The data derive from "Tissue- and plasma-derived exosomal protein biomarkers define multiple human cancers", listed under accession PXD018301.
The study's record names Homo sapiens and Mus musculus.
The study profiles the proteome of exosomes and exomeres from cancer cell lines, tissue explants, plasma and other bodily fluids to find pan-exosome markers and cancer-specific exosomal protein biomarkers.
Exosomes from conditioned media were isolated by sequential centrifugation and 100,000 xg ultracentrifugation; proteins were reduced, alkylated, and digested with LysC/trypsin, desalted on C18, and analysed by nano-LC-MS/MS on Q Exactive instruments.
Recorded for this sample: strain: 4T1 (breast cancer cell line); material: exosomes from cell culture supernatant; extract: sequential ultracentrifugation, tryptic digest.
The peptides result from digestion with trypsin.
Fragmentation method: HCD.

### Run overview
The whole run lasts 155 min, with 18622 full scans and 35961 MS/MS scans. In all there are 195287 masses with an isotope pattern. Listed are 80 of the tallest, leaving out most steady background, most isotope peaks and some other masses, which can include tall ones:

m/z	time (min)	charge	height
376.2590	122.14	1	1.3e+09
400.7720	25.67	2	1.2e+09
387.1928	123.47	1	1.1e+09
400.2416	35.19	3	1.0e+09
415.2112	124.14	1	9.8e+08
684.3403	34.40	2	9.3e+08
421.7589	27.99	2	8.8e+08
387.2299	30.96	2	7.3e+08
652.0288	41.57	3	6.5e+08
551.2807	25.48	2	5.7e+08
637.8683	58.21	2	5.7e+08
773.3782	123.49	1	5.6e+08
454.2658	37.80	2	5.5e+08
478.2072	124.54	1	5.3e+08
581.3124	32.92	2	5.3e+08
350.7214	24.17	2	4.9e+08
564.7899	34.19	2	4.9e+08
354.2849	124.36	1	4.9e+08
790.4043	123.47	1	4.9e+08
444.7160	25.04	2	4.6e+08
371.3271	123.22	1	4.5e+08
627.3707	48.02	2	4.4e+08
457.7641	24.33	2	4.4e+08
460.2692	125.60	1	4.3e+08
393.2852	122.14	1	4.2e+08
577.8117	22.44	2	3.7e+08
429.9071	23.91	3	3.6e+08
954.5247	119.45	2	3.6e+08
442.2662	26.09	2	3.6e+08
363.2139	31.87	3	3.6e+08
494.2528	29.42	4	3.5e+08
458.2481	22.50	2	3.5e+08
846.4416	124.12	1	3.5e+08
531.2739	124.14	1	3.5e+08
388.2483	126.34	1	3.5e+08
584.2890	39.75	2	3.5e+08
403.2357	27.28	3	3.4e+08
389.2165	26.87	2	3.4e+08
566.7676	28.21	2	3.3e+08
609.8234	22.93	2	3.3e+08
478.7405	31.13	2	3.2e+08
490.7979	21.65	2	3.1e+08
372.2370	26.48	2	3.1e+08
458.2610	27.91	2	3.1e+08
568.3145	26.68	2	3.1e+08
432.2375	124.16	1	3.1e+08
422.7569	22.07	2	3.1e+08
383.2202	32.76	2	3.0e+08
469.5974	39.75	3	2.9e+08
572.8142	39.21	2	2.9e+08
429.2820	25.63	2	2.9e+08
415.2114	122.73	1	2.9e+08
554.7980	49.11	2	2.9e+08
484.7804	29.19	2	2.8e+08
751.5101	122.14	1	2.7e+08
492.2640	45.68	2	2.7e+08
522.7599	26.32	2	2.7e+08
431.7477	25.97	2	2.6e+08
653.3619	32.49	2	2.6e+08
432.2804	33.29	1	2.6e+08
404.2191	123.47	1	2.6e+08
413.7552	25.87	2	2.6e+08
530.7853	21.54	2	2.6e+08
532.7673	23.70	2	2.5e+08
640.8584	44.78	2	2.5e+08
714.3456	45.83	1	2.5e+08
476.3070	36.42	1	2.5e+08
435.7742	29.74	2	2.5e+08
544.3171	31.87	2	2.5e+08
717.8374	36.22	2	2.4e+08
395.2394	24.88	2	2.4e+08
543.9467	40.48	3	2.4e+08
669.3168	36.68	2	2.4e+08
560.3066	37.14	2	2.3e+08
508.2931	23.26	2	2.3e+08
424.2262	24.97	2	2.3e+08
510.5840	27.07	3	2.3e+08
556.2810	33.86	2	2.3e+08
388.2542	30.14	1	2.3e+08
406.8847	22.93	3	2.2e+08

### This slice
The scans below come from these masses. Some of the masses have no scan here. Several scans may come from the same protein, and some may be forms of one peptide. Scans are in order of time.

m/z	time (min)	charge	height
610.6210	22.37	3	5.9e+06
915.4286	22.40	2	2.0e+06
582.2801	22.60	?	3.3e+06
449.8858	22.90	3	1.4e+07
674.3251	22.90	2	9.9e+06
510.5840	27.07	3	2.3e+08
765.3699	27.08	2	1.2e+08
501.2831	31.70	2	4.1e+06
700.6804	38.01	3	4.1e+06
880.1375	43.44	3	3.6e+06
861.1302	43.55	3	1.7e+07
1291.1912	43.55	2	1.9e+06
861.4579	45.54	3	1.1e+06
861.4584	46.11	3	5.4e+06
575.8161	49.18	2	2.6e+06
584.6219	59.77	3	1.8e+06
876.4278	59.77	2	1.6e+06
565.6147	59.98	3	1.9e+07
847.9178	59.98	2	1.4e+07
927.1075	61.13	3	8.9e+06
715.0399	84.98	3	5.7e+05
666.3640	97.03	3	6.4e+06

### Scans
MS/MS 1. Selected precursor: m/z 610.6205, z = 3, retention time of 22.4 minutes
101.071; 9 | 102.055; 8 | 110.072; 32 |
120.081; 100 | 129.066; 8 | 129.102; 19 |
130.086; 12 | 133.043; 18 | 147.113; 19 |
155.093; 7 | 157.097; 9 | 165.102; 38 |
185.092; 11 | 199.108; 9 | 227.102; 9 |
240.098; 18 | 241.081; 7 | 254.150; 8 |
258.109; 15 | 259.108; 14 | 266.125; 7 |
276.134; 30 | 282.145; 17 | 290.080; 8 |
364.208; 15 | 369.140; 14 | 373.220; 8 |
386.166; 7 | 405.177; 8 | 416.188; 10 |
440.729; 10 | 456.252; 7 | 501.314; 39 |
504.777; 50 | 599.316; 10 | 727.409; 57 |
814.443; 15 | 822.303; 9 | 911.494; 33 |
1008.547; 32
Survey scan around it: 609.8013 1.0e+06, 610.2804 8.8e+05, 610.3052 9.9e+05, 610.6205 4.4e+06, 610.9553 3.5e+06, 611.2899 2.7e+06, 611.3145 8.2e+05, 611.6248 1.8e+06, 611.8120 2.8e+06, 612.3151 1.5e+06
Top hit: FQEQEC[Carbamidomethyl]PPSPEPTRK (prob. 99%)
From: Ras-related protein R-Ras2 (Rras2, P62071)
Peak assignments: 120.081 [imm. F], 727.409 [y6], 504.777 [y9²⁺], 501.314 [y4], 911.494 [y8], 1008.547 [y9], 276.134 [b2], 147.113 [y1], 129.102 [y1-H2O], 240.098 [internal-QE-H2O], 133.043 [imm. C(cam)], 282.145 [internal-PPS], 814.443 [y7], 258.109 [internal-QE], 364.208 [y6²⁺], 259.108 [b2-NH3], 130.086 [y1-NH3], 185.092 [internal-PS], 101.071 [imm. Q], 157.097 [internal-PS-CO], 822.303 [b6], 199.108 [internal-PT], 227.102 [internal-PE], 102.055 [imm. E], 290.080 [internal-EC[Carbamidomethyl]], 405.177 [b3], 456.252 [y8²⁺], 386.166 [internal-QEQ]

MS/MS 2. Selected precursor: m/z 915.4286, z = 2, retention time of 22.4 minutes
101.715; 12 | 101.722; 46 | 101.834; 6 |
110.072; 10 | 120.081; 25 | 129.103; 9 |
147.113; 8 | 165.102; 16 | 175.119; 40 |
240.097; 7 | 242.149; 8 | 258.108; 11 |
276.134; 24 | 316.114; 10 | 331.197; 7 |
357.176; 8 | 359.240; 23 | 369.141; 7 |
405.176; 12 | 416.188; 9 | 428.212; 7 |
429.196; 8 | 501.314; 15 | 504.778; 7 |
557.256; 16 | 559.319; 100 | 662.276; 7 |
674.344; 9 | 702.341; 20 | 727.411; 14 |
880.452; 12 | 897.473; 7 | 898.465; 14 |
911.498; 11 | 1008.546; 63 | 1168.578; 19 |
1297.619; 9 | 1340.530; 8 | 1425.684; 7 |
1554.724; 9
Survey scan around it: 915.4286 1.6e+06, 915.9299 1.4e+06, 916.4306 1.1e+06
Same neutral mass as scan 1, at another charge and at about the same time. Recurring here: scan 1's b2, b3, y1, y4, y6, y8, y9 and y9²⁺.
Top hit: FQEQEC[Carbamidomethyl]PPSPEPTRK (prob. 99%)
From: Ras-related protein R-Ras2 (Rras2, P62071)
Peak assignments: 1008.546 [y9], 120.081 [imm. F], 276.134 [b2], 1168.578 [y10], 501.314 [y4], 727.411 [y6], 405.176 [b3], 911.498 [y8], 1554.724 [y13], 1297.619 [y11], 129.103 [y1-H2O], 147.113 [y1], 662.276 [b5], 1425.684 [y12], 504.778 [y9²⁺]

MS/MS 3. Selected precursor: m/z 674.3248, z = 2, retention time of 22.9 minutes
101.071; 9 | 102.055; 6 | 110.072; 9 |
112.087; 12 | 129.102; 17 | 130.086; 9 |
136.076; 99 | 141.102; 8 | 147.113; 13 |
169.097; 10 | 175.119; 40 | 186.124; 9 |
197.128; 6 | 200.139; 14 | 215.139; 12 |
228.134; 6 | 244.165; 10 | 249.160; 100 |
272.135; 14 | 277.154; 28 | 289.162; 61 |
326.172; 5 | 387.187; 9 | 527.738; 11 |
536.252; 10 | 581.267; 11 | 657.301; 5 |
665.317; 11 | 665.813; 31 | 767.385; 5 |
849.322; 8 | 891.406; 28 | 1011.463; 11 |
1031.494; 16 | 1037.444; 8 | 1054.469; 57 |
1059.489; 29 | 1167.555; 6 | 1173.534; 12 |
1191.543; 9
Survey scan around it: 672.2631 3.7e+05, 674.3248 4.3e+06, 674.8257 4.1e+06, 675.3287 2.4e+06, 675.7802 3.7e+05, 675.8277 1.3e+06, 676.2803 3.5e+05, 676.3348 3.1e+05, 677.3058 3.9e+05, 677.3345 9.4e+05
Top hit: YIYGNRYENR (prob. 90%)
From: Cell surface A33 antigen (Gpa33, Q9JKA5)
Peak assignments: 249.160 [a2], 136.076 [imm. Y], 289.162 [y2], 1054.469 [y8-NH3], 175.119 [y1], 665.813 [precursor-NH3²⁺], 1059.489 [b8], 277.154 [b2], 891.406 [y7-NH3], 1031.494 [a8], 272.135 [y2-NH3], 1173.534 [b9], 112.087 [imm. R-NH3], 527.738 [y8-NH3²⁺], 581.267 [y4], 665.317 [precursor-H2O²⁺], 536.252 [y8²⁺], 102.055 [imm. E], 1167.555 [y9-NH3], 767.385 [b6]

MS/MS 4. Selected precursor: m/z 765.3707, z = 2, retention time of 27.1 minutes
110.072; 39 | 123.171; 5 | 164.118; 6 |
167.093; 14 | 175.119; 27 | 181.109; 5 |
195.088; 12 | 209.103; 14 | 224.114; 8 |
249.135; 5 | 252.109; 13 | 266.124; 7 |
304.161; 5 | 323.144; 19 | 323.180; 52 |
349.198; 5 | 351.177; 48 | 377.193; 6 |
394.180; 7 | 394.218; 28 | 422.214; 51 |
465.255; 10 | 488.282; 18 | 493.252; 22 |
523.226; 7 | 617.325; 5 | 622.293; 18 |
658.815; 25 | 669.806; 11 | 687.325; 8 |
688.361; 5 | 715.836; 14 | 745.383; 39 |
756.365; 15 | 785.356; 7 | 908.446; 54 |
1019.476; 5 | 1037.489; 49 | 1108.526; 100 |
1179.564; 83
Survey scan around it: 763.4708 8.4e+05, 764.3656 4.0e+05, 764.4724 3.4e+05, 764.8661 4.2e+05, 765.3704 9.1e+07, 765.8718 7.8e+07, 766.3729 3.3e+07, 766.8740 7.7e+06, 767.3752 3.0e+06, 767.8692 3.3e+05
Top hit: VGGHAAEYGAEALER (prob. 99%)
From: Hemoglobin subunit alpha (HBA, P01966, Bos taurus) (or a close relative), a common contaminant
Peak assignments: 1108.526 [y10], 1179.564 [y11], 908.446 [y8], 323.180 [a4], 422.214 [b5], 1037.489 [y9], 351.177 [b4], 745.383 [y7], 110.072 [imm. H], 394.218 [a5], 175.119 [y1], 658.815 [y12²⁺], 493.252 [b6], 323.144 [internal-GGHA], 488.282 [y4], 622.293 [b7], 756.365 [precursor-H2O²⁺], 167.093 [internal-GH-CO], 209.103 [internal-HA], 715.836 [y14²⁺], 252.109 [internal-GGH], 195.088 [internal-GH], 465.255 [a6], 687.325 [y13²⁺], 266.124 [internal-GHA], 785.356 [b8], 688.361 [y6], 617.325 [y5], 181.109 [internal-HA-CO], 304.161 [y2], 1019.476 [y9-H2O]

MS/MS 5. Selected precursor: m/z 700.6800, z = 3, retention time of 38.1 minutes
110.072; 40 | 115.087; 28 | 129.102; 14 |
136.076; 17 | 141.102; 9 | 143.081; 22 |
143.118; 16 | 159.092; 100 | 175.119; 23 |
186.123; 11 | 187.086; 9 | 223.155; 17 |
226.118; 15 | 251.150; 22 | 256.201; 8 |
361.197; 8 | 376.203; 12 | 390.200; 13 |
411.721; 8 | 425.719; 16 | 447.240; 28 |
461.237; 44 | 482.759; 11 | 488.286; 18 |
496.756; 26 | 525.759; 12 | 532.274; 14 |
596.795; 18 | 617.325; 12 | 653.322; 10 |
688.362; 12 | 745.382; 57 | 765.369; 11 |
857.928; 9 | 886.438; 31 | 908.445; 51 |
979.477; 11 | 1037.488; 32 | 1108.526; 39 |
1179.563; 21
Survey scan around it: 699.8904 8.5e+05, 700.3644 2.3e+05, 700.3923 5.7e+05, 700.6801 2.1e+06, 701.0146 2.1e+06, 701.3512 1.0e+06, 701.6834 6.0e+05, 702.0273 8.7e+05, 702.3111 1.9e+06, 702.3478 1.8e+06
Compared with scan 4, this peptide measures about 570.29 Da heavier. Recurring here: that scan's y4, y5, y6, y7, y8, y9, y10 and y11.
Top hit: AAWGK[Carbamidomethyl]VGGHAAEYGAEALER (prob. 80%); alternatively AAWGKVGGH[Carbamidomethyl]AAEYGAEALER (prob. 10%)
Positional isomers that this scan does not fully resolve.
From: Hemoglobin subunit alpha (HBA, P01966, Bos taurus) (or a close relative), a common contaminant
Peak assignments, taking the likeliest candidate: 159.092 [imm. W], 745.382 [y7], 908.445 [y8], 461.237 [b9²⁺], 110.072 [imm. H], 1108.526 [y10], 1037.488 [y9], 886.438 [y17²⁺], 115.087 [a2], 496.756 [b10²⁺], 175.119 [y1], 143.081 [b2], 1179.563 [y11], 488.286 [y4], 596.795 [b12²⁺], 136.076 [imm. Y], 532.274 [b11²⁺], 688.362 [y6], 617.325 [y5], 765.369 [y15²⁺], 979.477 [y18²⁺], 653.322 [y18³⁺], 857.928 [y16²⁺]

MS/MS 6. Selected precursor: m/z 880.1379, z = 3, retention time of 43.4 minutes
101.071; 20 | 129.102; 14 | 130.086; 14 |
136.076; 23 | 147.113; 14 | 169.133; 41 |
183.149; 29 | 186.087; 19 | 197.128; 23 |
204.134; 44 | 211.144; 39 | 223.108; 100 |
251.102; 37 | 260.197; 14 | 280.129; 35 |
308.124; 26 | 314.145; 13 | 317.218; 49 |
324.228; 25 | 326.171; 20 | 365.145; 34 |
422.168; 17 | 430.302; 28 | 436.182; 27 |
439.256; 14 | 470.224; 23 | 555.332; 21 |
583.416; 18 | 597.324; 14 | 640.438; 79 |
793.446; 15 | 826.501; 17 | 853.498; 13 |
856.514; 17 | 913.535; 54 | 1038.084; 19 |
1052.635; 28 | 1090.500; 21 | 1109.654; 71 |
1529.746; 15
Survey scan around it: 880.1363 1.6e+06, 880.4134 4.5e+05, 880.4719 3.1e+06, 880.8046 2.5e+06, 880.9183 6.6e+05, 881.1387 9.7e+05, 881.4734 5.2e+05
Top hit: no reliable match

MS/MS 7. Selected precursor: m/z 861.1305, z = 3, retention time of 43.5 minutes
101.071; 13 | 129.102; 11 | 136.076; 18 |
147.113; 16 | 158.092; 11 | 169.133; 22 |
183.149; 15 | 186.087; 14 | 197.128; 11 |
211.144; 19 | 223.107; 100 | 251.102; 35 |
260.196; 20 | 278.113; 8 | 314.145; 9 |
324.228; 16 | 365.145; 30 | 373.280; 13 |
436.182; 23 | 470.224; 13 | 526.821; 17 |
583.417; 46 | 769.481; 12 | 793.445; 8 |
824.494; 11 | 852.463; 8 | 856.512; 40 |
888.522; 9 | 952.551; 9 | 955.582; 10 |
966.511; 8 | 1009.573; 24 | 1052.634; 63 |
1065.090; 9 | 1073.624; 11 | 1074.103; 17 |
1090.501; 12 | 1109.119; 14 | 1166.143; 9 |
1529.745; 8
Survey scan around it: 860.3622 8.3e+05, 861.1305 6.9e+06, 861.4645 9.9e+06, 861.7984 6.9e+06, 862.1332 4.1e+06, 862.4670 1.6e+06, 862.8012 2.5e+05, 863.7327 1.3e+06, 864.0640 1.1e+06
Top hit: SYNAQNQQRPLTQPVSGEPLLLK (prob. 99%)
From: Cell surface A33 antigen (Gpa33, Q9JKA5)
Peak assignments: 223.107 [a2], 1052.634 [y10], 583.417 [y5], 856.512 [y8], 251.102 [b2], 365.145 [b3], 1009.573 [y18²⁺], 436.182 [b4], 169.133 [internal-PV-CO], 260.196 [y2], 211.144 [internal-PL], 136.076 [imm. Y], 526.821 [y10²⁺], 147.113 [y1], 324.228 [internal-PLL], 183.149 [internal-PL-CO], 186.087 [internal-NA], 1109.119 [y20²⁺], 101.071 [imm. Q], 470.224 [internal-PVSGE], 373.280 [y3], 1090.501 [b9], 769.481 [y7], 824.494 [y15²⁺], 129.102 [y1-H2O], 158.092 [internal-NA-CO], 197.128 [internal-PV], 955.582 [y9], 888.522 [y16²⁺], 1166.143 [y21²⁺], 952.551 [y17²⁺], 1065.090 [y19-NH3²⁺], 314.145 [internal-NAQ], 278.113 [internal-YN], 1529.745 [b13]

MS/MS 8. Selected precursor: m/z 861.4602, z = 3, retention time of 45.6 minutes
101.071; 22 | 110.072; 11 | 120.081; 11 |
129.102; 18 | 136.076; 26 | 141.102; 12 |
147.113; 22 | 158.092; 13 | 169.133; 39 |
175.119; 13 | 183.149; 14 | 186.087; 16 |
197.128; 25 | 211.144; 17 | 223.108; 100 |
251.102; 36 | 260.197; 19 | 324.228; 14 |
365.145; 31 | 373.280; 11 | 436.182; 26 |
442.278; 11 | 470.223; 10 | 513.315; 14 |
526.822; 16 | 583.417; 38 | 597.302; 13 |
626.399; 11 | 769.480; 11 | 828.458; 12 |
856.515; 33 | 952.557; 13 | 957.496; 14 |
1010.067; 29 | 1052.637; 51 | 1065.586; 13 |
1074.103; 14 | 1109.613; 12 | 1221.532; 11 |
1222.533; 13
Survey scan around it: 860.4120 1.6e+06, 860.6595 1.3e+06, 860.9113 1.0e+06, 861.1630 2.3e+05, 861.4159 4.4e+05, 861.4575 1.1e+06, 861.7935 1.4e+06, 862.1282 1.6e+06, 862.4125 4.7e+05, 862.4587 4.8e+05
Compared with scan 7, this peptide measures about 0.99 Da heavier. The peaks in common include that scan's y2, y3, y5, y7, y8, y10, y10²⁺ and y17²⁺. Moved by the same mass, divided by the ion's charge: scan 7's y18²⁺ to 1010.067, y20²⁺ to 1109.613.
Top hit: SYNAQN[Deamidated]QQRPLTQPVSGEPLLLK (prob. 90%)
From: Cell surface A33 antigen (Gpa33, Q9JKA5)
Peak assignments: 223.108 [a2], 1052.637 [y10], 169.133 [internal-PV-CO], 583.417 [y5], 251.102 [b2], 856.515 [y8], 365.145 [b3], 1010.067 [y18²⁺], 136.076 [imm. Y], 436.182 [b4], 197.128 [internal-PV], 147.113 [y1], 101.071 [imm. Q], 260.197 [y2], 129.102 [y1-H2O], 211.144 [internal-PL], 526.822 [y10²⁺], 186.087 [internal-NA], 1074.103 [y19²⁺], 324.228 [internal-PLL], 183.149 [internal-PL-CO], 952.557 [y17²⁺], 158.092 [internal-NA-CO], 1065.586 [y19-NH3²⁺], 1109.613 [y20²⁺], 769.480 [y7], 373.280 [y3], 470.223 [internal-PVSGE]

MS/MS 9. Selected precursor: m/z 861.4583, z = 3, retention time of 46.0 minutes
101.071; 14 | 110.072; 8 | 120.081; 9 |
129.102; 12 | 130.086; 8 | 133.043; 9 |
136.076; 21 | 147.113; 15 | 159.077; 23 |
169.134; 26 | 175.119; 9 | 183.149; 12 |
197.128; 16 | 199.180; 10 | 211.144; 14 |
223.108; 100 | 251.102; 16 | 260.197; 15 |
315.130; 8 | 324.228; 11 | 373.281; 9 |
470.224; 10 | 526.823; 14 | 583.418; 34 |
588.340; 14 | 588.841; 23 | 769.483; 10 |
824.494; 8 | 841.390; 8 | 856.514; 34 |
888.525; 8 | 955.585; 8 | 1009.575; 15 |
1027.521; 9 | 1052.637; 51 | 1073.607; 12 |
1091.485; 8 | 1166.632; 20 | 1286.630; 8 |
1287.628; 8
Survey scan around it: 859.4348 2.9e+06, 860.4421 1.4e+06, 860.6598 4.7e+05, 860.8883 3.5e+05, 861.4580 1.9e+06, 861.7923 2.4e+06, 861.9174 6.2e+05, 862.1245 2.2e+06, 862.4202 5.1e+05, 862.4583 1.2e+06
Same precursor as scan 8 and at about the same time. A modification may sit on another residue here, which would move the fragments between the two sites. Shared peaks include scan 8's y1, y2, y3, y5, y7, y8, y10 and y10²⁺.
Top hit: SYN[Deamidated]AQNQQRPLTQPVSGEPLLLK (prob. 95%)
From: Cell surface A33 antigen (Gpa33, Q9JKA5)
Peak assignments: 223.108 [a2], 1052.637 [y10], 583.418 [y5], 856.514 [y8], 169.134 [internal-PV-CO], 136.076 [imm. Y], 1166.632 [y21²⁺], 251.102 [b2], 197.128 [internal-PV], 260.197 [y2], 147.113 [y1], 1009.575 [y18²⁺], 526.823 [y10²⁺], 211.144 [internal-PL], 101.071 [imm. Q], 129.102 [y1-H2O], 183.149 [internal-PL-CO], 1073.607 [y19²⁺], 324.228 [internal-PLL], 470.224 [internal-PVSGE], 769.483 [y7], 373.281 [y3], 955.585 [y9], 888.525 [y16²⁺], 1091.485 [b9], 315.130 [internal-N[Deamidated]AQ], 824.494 [y15²⁺], 130.086 [y1-NH3]

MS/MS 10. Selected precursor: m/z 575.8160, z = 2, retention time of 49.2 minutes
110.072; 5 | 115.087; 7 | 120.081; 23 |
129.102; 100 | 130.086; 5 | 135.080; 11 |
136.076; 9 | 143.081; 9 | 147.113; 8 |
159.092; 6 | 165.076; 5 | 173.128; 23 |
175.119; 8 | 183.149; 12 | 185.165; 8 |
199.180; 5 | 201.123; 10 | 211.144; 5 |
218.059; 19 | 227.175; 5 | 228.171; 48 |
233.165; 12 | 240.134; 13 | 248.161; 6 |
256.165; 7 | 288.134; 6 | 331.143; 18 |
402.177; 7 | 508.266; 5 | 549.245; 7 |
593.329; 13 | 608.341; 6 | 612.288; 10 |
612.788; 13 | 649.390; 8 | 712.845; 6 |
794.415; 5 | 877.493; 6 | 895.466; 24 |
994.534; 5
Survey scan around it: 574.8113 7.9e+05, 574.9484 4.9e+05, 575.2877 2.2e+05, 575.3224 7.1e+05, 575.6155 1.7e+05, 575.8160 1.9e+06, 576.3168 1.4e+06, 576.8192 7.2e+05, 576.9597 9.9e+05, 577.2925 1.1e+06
Top hit: [Carbamidomethyl]-VVTWNFVTK (prob. 85%); alternatively anything else (prob. 15%)
From: Cell surface A33 antigen (Gpa33, Q9JKA5)
Peak assignments: 129.102 [a1], 228.171 [a2], 895.466 [y7], 173.128 [internal-VT-CO], 120.081 [imm. F], 201.123 [internal-VT], 147.113 [y1], 549.245 [internal-TWNF], 402.177 [internal-TWN], 256.165 [b2], 288.134 [internal-TW], 159.092 [imm. W], 248.161 [y2], 608.341 [y5], 994.534 [y8], 130.086 [y1-NH3], 794.415 [y6]

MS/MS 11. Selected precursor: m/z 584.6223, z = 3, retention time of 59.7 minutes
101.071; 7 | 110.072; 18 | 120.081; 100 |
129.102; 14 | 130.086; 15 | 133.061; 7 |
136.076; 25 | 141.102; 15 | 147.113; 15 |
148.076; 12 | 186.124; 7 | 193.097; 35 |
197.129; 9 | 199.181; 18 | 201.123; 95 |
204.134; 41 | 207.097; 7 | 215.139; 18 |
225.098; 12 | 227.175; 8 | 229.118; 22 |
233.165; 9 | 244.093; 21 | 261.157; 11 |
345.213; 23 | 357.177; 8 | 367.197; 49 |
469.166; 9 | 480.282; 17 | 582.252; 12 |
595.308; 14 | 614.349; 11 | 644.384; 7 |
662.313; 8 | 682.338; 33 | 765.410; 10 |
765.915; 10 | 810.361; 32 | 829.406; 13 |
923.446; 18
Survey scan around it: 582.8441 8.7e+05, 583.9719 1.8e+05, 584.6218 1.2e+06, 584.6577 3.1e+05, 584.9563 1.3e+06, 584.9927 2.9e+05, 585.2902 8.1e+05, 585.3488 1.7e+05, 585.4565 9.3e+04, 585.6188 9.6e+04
Top hit: not identified

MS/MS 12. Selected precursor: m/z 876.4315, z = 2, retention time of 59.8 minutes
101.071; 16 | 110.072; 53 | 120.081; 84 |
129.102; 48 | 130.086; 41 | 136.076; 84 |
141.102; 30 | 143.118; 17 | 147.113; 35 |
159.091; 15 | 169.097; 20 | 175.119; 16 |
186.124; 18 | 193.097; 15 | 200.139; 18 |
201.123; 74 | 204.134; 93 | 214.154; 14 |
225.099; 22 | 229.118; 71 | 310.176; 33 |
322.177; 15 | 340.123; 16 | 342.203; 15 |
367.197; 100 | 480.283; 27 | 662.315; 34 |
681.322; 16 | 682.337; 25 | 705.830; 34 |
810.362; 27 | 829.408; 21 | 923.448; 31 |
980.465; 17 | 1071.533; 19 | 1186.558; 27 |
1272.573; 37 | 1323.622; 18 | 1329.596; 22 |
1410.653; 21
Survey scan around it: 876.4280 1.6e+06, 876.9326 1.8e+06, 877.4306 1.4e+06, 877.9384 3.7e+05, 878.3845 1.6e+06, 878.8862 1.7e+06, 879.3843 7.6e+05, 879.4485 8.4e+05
Top hit: DLISHDELFSDIYK[Carbamidomethyl] (prob. 25%); alternatively DLISHDELFSD[Carbamidomethyl]IYK (prob. 10%); alternatively anything else (prob. 65%)
Positional isomers that this scan does not fully resolve.
From: Translationally-controlled tumor protein (Tpt1, P63028), if the peptide is right
Peak assignments, taking the likeliest candidate: 367.197 [y2], 204.134 [y1], 136.076 [imm. Y], 120.081 [imm. F], 201.123 [a2], 229.118 [b2], 110.072 [imm. H], 1272.573 [b11], 662.315 [y10²⁺], 705.830 [y11²⁺], 923.448 [b8], 1186.558 [y9], 480.283 [y3], 810.362 [b7], 682.337 [y5], 225.099 [internal-SH], 1410.653 [y11], 829.408 [y6], 1071.533 [y8], 1323.622 [y10], 186.124 [y1-H2O], 681.322 [b6], 340.123 [internal-SHD], 342.203 [b3]

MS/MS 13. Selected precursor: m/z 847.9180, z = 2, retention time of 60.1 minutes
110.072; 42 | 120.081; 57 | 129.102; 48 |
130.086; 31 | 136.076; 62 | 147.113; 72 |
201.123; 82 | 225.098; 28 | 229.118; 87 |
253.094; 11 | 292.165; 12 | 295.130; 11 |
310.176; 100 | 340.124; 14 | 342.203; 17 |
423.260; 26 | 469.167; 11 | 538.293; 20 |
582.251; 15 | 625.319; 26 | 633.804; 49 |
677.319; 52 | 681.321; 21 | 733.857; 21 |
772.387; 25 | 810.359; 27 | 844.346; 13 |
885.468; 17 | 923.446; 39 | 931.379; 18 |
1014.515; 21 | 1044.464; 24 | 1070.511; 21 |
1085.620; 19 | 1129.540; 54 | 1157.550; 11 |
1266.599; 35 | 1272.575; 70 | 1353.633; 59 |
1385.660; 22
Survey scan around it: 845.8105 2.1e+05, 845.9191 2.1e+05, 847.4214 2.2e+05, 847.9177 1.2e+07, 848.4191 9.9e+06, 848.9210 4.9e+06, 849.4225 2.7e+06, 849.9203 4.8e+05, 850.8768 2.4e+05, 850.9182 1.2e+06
Top hit: DLISHDELFSDIYK (prob. 99%)
From: Translationally-controlled tumor protein (Tpt1, P63028)
Peak assignments: 310.176 [y2], 229.118 [b2], 201.123 [a2], 147.113 [y1], 1272.575 [b11], 136.076 [imm. Y], 1353.633 [y11], 120.081 [imm. F], 1129.540 [y9], 677.319 [y11²⁺], 633.804 [y10²⁺], 129.102 [y1-H2O], 110.072 [imm. H], 923.446 [b8], 1266.599 [y10], 130.086 [y1-NH3], 225.098 [internal-SH], 810.359 [b7], 423.260 [y3], 625.319 [y5], 772.387 [y6], 1385.660 [b12], 733.857 [y12²⁺], 681.321 [b6], 1014.515 [y8], 1070.511 [b9], 885.468 [y7], 342.203 [b3], 340.124 [internal-SHD], 292.165 [y2-H2O], 469.167 [internal-SHDE], 1157.550 [b10], 253.094 [internal-HD]

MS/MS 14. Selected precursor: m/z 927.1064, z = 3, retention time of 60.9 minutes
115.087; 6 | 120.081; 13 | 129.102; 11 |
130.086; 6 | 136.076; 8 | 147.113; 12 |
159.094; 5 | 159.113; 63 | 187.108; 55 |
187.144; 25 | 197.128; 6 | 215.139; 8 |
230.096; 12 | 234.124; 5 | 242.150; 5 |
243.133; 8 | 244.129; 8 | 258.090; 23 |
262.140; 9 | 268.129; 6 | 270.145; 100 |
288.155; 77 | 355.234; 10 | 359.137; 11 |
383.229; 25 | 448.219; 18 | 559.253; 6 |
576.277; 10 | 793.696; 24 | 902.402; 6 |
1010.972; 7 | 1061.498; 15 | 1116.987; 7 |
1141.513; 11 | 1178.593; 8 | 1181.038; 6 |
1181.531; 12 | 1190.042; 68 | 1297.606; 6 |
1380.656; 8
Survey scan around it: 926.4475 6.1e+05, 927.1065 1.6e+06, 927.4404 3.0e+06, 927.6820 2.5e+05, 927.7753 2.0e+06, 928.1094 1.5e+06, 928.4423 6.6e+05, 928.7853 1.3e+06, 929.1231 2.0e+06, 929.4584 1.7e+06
Top hit: SVTLPC[Carbamidomethyl]TYNTYVSDREGFIQWDK (prob. 99%)
From: Cell surface A33 antigen (Gpa33, Q9JKA5)
Peak assignments: 270.145 [b3-H2O], 288.155 [b3], 1190.042 [y19²⁺], 159.113 [a2], 187.108 [b2], 383.229 [b4-H2O], 187.144 [internal-TL-CO], 258.090 [internal-PC[Carbamidomethyl]], 448.219 [y3], 1061.498 [y17²⁺], 120.081 [imm. F], 147.113 [y1], 1181.531 [y19-NH3²⁺], 230.096 [internal-PC[Carbamidomethyl]-CO], 359.137 [internal-PC[Carbamidomethyl]T], 1141.513 [y18²⁺], 129.102 [y1-H2O], 576.277 [y4], 262.140 [y2], 1380.656 [y11], 136.076 [imm. Y], 215.139 [internal-TL], 1178.593 [y9], 244.129 [y2-H2O], 1010.972 [y16²⁺], 1181.038 [y19-H2O²⁺], 130.086 [y1-NH3], 197.128 [internal-TL-H2O], 559.253 [y4-NH3], 159.094 [imm. W], 242.150 [internal-IQ]

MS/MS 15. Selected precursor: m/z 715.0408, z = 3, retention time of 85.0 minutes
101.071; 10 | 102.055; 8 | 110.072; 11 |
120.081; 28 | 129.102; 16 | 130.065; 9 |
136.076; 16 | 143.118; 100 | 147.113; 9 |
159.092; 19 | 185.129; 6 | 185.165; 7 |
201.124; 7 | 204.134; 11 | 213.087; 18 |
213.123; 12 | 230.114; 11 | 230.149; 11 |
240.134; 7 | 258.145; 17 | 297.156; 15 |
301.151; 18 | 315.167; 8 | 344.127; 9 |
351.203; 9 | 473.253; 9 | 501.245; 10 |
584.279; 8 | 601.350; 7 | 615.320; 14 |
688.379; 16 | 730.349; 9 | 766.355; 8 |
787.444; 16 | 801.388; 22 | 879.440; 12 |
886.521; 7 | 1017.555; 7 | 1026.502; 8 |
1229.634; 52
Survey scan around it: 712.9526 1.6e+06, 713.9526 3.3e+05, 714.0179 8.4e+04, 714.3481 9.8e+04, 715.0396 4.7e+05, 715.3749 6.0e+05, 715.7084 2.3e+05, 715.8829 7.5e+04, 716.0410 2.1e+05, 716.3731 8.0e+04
Top hit: [Carbamidomethyl]-ISGWTQALPDMVVSHLFGK (prob. 70%); alternatively anything else (prob. 30%)
From: Protein NDRG1 (Ndrg1, Q62433), if the peptide is right
Peak assignments: 143.118 [a1], 1229.634 [y11], 120.081 [imm. F], 801.388 [b7], 159.092 [imm. W], 213.087 [internal-PD], 301.151 [internal-TQA], 258.145 [b2], 129.102 [y1-H2O], 688.379 [y6], 787.444 [y7], 297.156 [b3-H2O], 615.320 [y11²⁺], 230.114 [internal-TQ], 110.072 [imm. H], 204.134 [y2], 230.149 [a2], 101.071 [imm. Q], 501.245 [b4], 473.253 [a4], 147.113 [y1], 351.203 [y3], 344.127 [internal-PDM], 730.349 [b6], 584.279 [b5-H2O], 315.167 [b3], 601.350 [y5], 1017.555 [y9], 886.521 [y8], 240.134 [b2-H2O], 185.129 [internal-AL]

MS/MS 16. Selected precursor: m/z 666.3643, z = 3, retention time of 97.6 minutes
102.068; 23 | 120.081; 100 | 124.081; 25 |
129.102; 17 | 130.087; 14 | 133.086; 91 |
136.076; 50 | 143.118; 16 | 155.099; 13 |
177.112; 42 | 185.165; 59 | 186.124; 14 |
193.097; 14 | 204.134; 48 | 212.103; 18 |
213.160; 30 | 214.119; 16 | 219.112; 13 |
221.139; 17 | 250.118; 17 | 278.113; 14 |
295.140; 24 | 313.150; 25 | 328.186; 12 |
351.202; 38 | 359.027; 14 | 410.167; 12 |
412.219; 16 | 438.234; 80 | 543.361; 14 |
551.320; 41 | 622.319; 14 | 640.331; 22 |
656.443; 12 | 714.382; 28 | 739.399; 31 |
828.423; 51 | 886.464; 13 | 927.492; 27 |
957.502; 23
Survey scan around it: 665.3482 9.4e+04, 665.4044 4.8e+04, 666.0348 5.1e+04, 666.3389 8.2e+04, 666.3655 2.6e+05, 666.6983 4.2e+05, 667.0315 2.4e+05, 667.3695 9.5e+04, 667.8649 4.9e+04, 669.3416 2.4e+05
Top hit: no reliable match

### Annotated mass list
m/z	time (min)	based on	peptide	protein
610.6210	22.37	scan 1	FQEQEC[Carbamidomethyl]PPSPEPTRK	Rras2
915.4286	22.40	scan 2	FQEQEC[Carbamidomethyl]PPSPEPTRK	Rras2
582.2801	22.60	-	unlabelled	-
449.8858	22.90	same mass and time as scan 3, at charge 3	YIYGNRYENR	Gpa33
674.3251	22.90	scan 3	YIYGNRYENR	Gpa33
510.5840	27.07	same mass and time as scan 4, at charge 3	VGGHAAEYGAEALER	HBA of Bos taurus (or a close relative), a contaminant
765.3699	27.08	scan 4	VGGHAAEYGAEALER	HBA of Bos taurus (or a close relative), a contaminant
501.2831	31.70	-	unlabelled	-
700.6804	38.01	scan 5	AAWGK[Carbamidomethyl]VGGHAAEYGAEALER (site uncertain)	HBA of Bos taurus (or a close relative), a contaminant
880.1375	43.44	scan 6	unlabelled	-
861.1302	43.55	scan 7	SYNAQNQQRPLTQPVSGEPLLLK	Gpa33
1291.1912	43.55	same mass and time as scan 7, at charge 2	SYNAQNQQRPLTQPVSGEPLLLK	Gpa33
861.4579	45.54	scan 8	SYNAQN[Deamidated]QQRPLTQPVSGEPLLLK	Gpa33
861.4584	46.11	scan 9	SYN[Deamidated]AQNQQRPLTQPVSGEPLLLK	Gpa33
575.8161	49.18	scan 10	[Carbamidomethyl]-VVTWNFVTK	Gpa33
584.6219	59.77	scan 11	unlabelled	-
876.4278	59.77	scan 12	DLISHDELFSDIYK[Carbamidomethyl] (only a guess)	Tpt1, if the peptide is right
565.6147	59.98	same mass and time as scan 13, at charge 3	DLISHDELFSDIYK	Tpt1
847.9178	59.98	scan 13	DLISHDELFSDIYK	Tpt1
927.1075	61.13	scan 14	SVTLPC[Carbamidomethyl]TYNTYVSDREGFIQWDK	Gpa33
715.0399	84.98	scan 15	[Carbamidomethyl]-ISGWTQALPDMVVSHLFGK (uncertain)	Ndrg1, if the peptide is right
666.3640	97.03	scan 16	unlabelled	-

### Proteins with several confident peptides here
- Scans 3, 7, 8, 9, 10 and 14: 4 peptides of Cell surface A33 antigen (Gpa33, Q9JKA5). These scans cover residues 38-60, 69-77, 79-88 and 177-199 of its 319 residues.
- Scans 4 and 5: 2 peptides of Hemoglobin subunit alpha (HBA, P01966, Bos taurus), a common contaminant. These scans cover residues 13-32 of its 142 residues.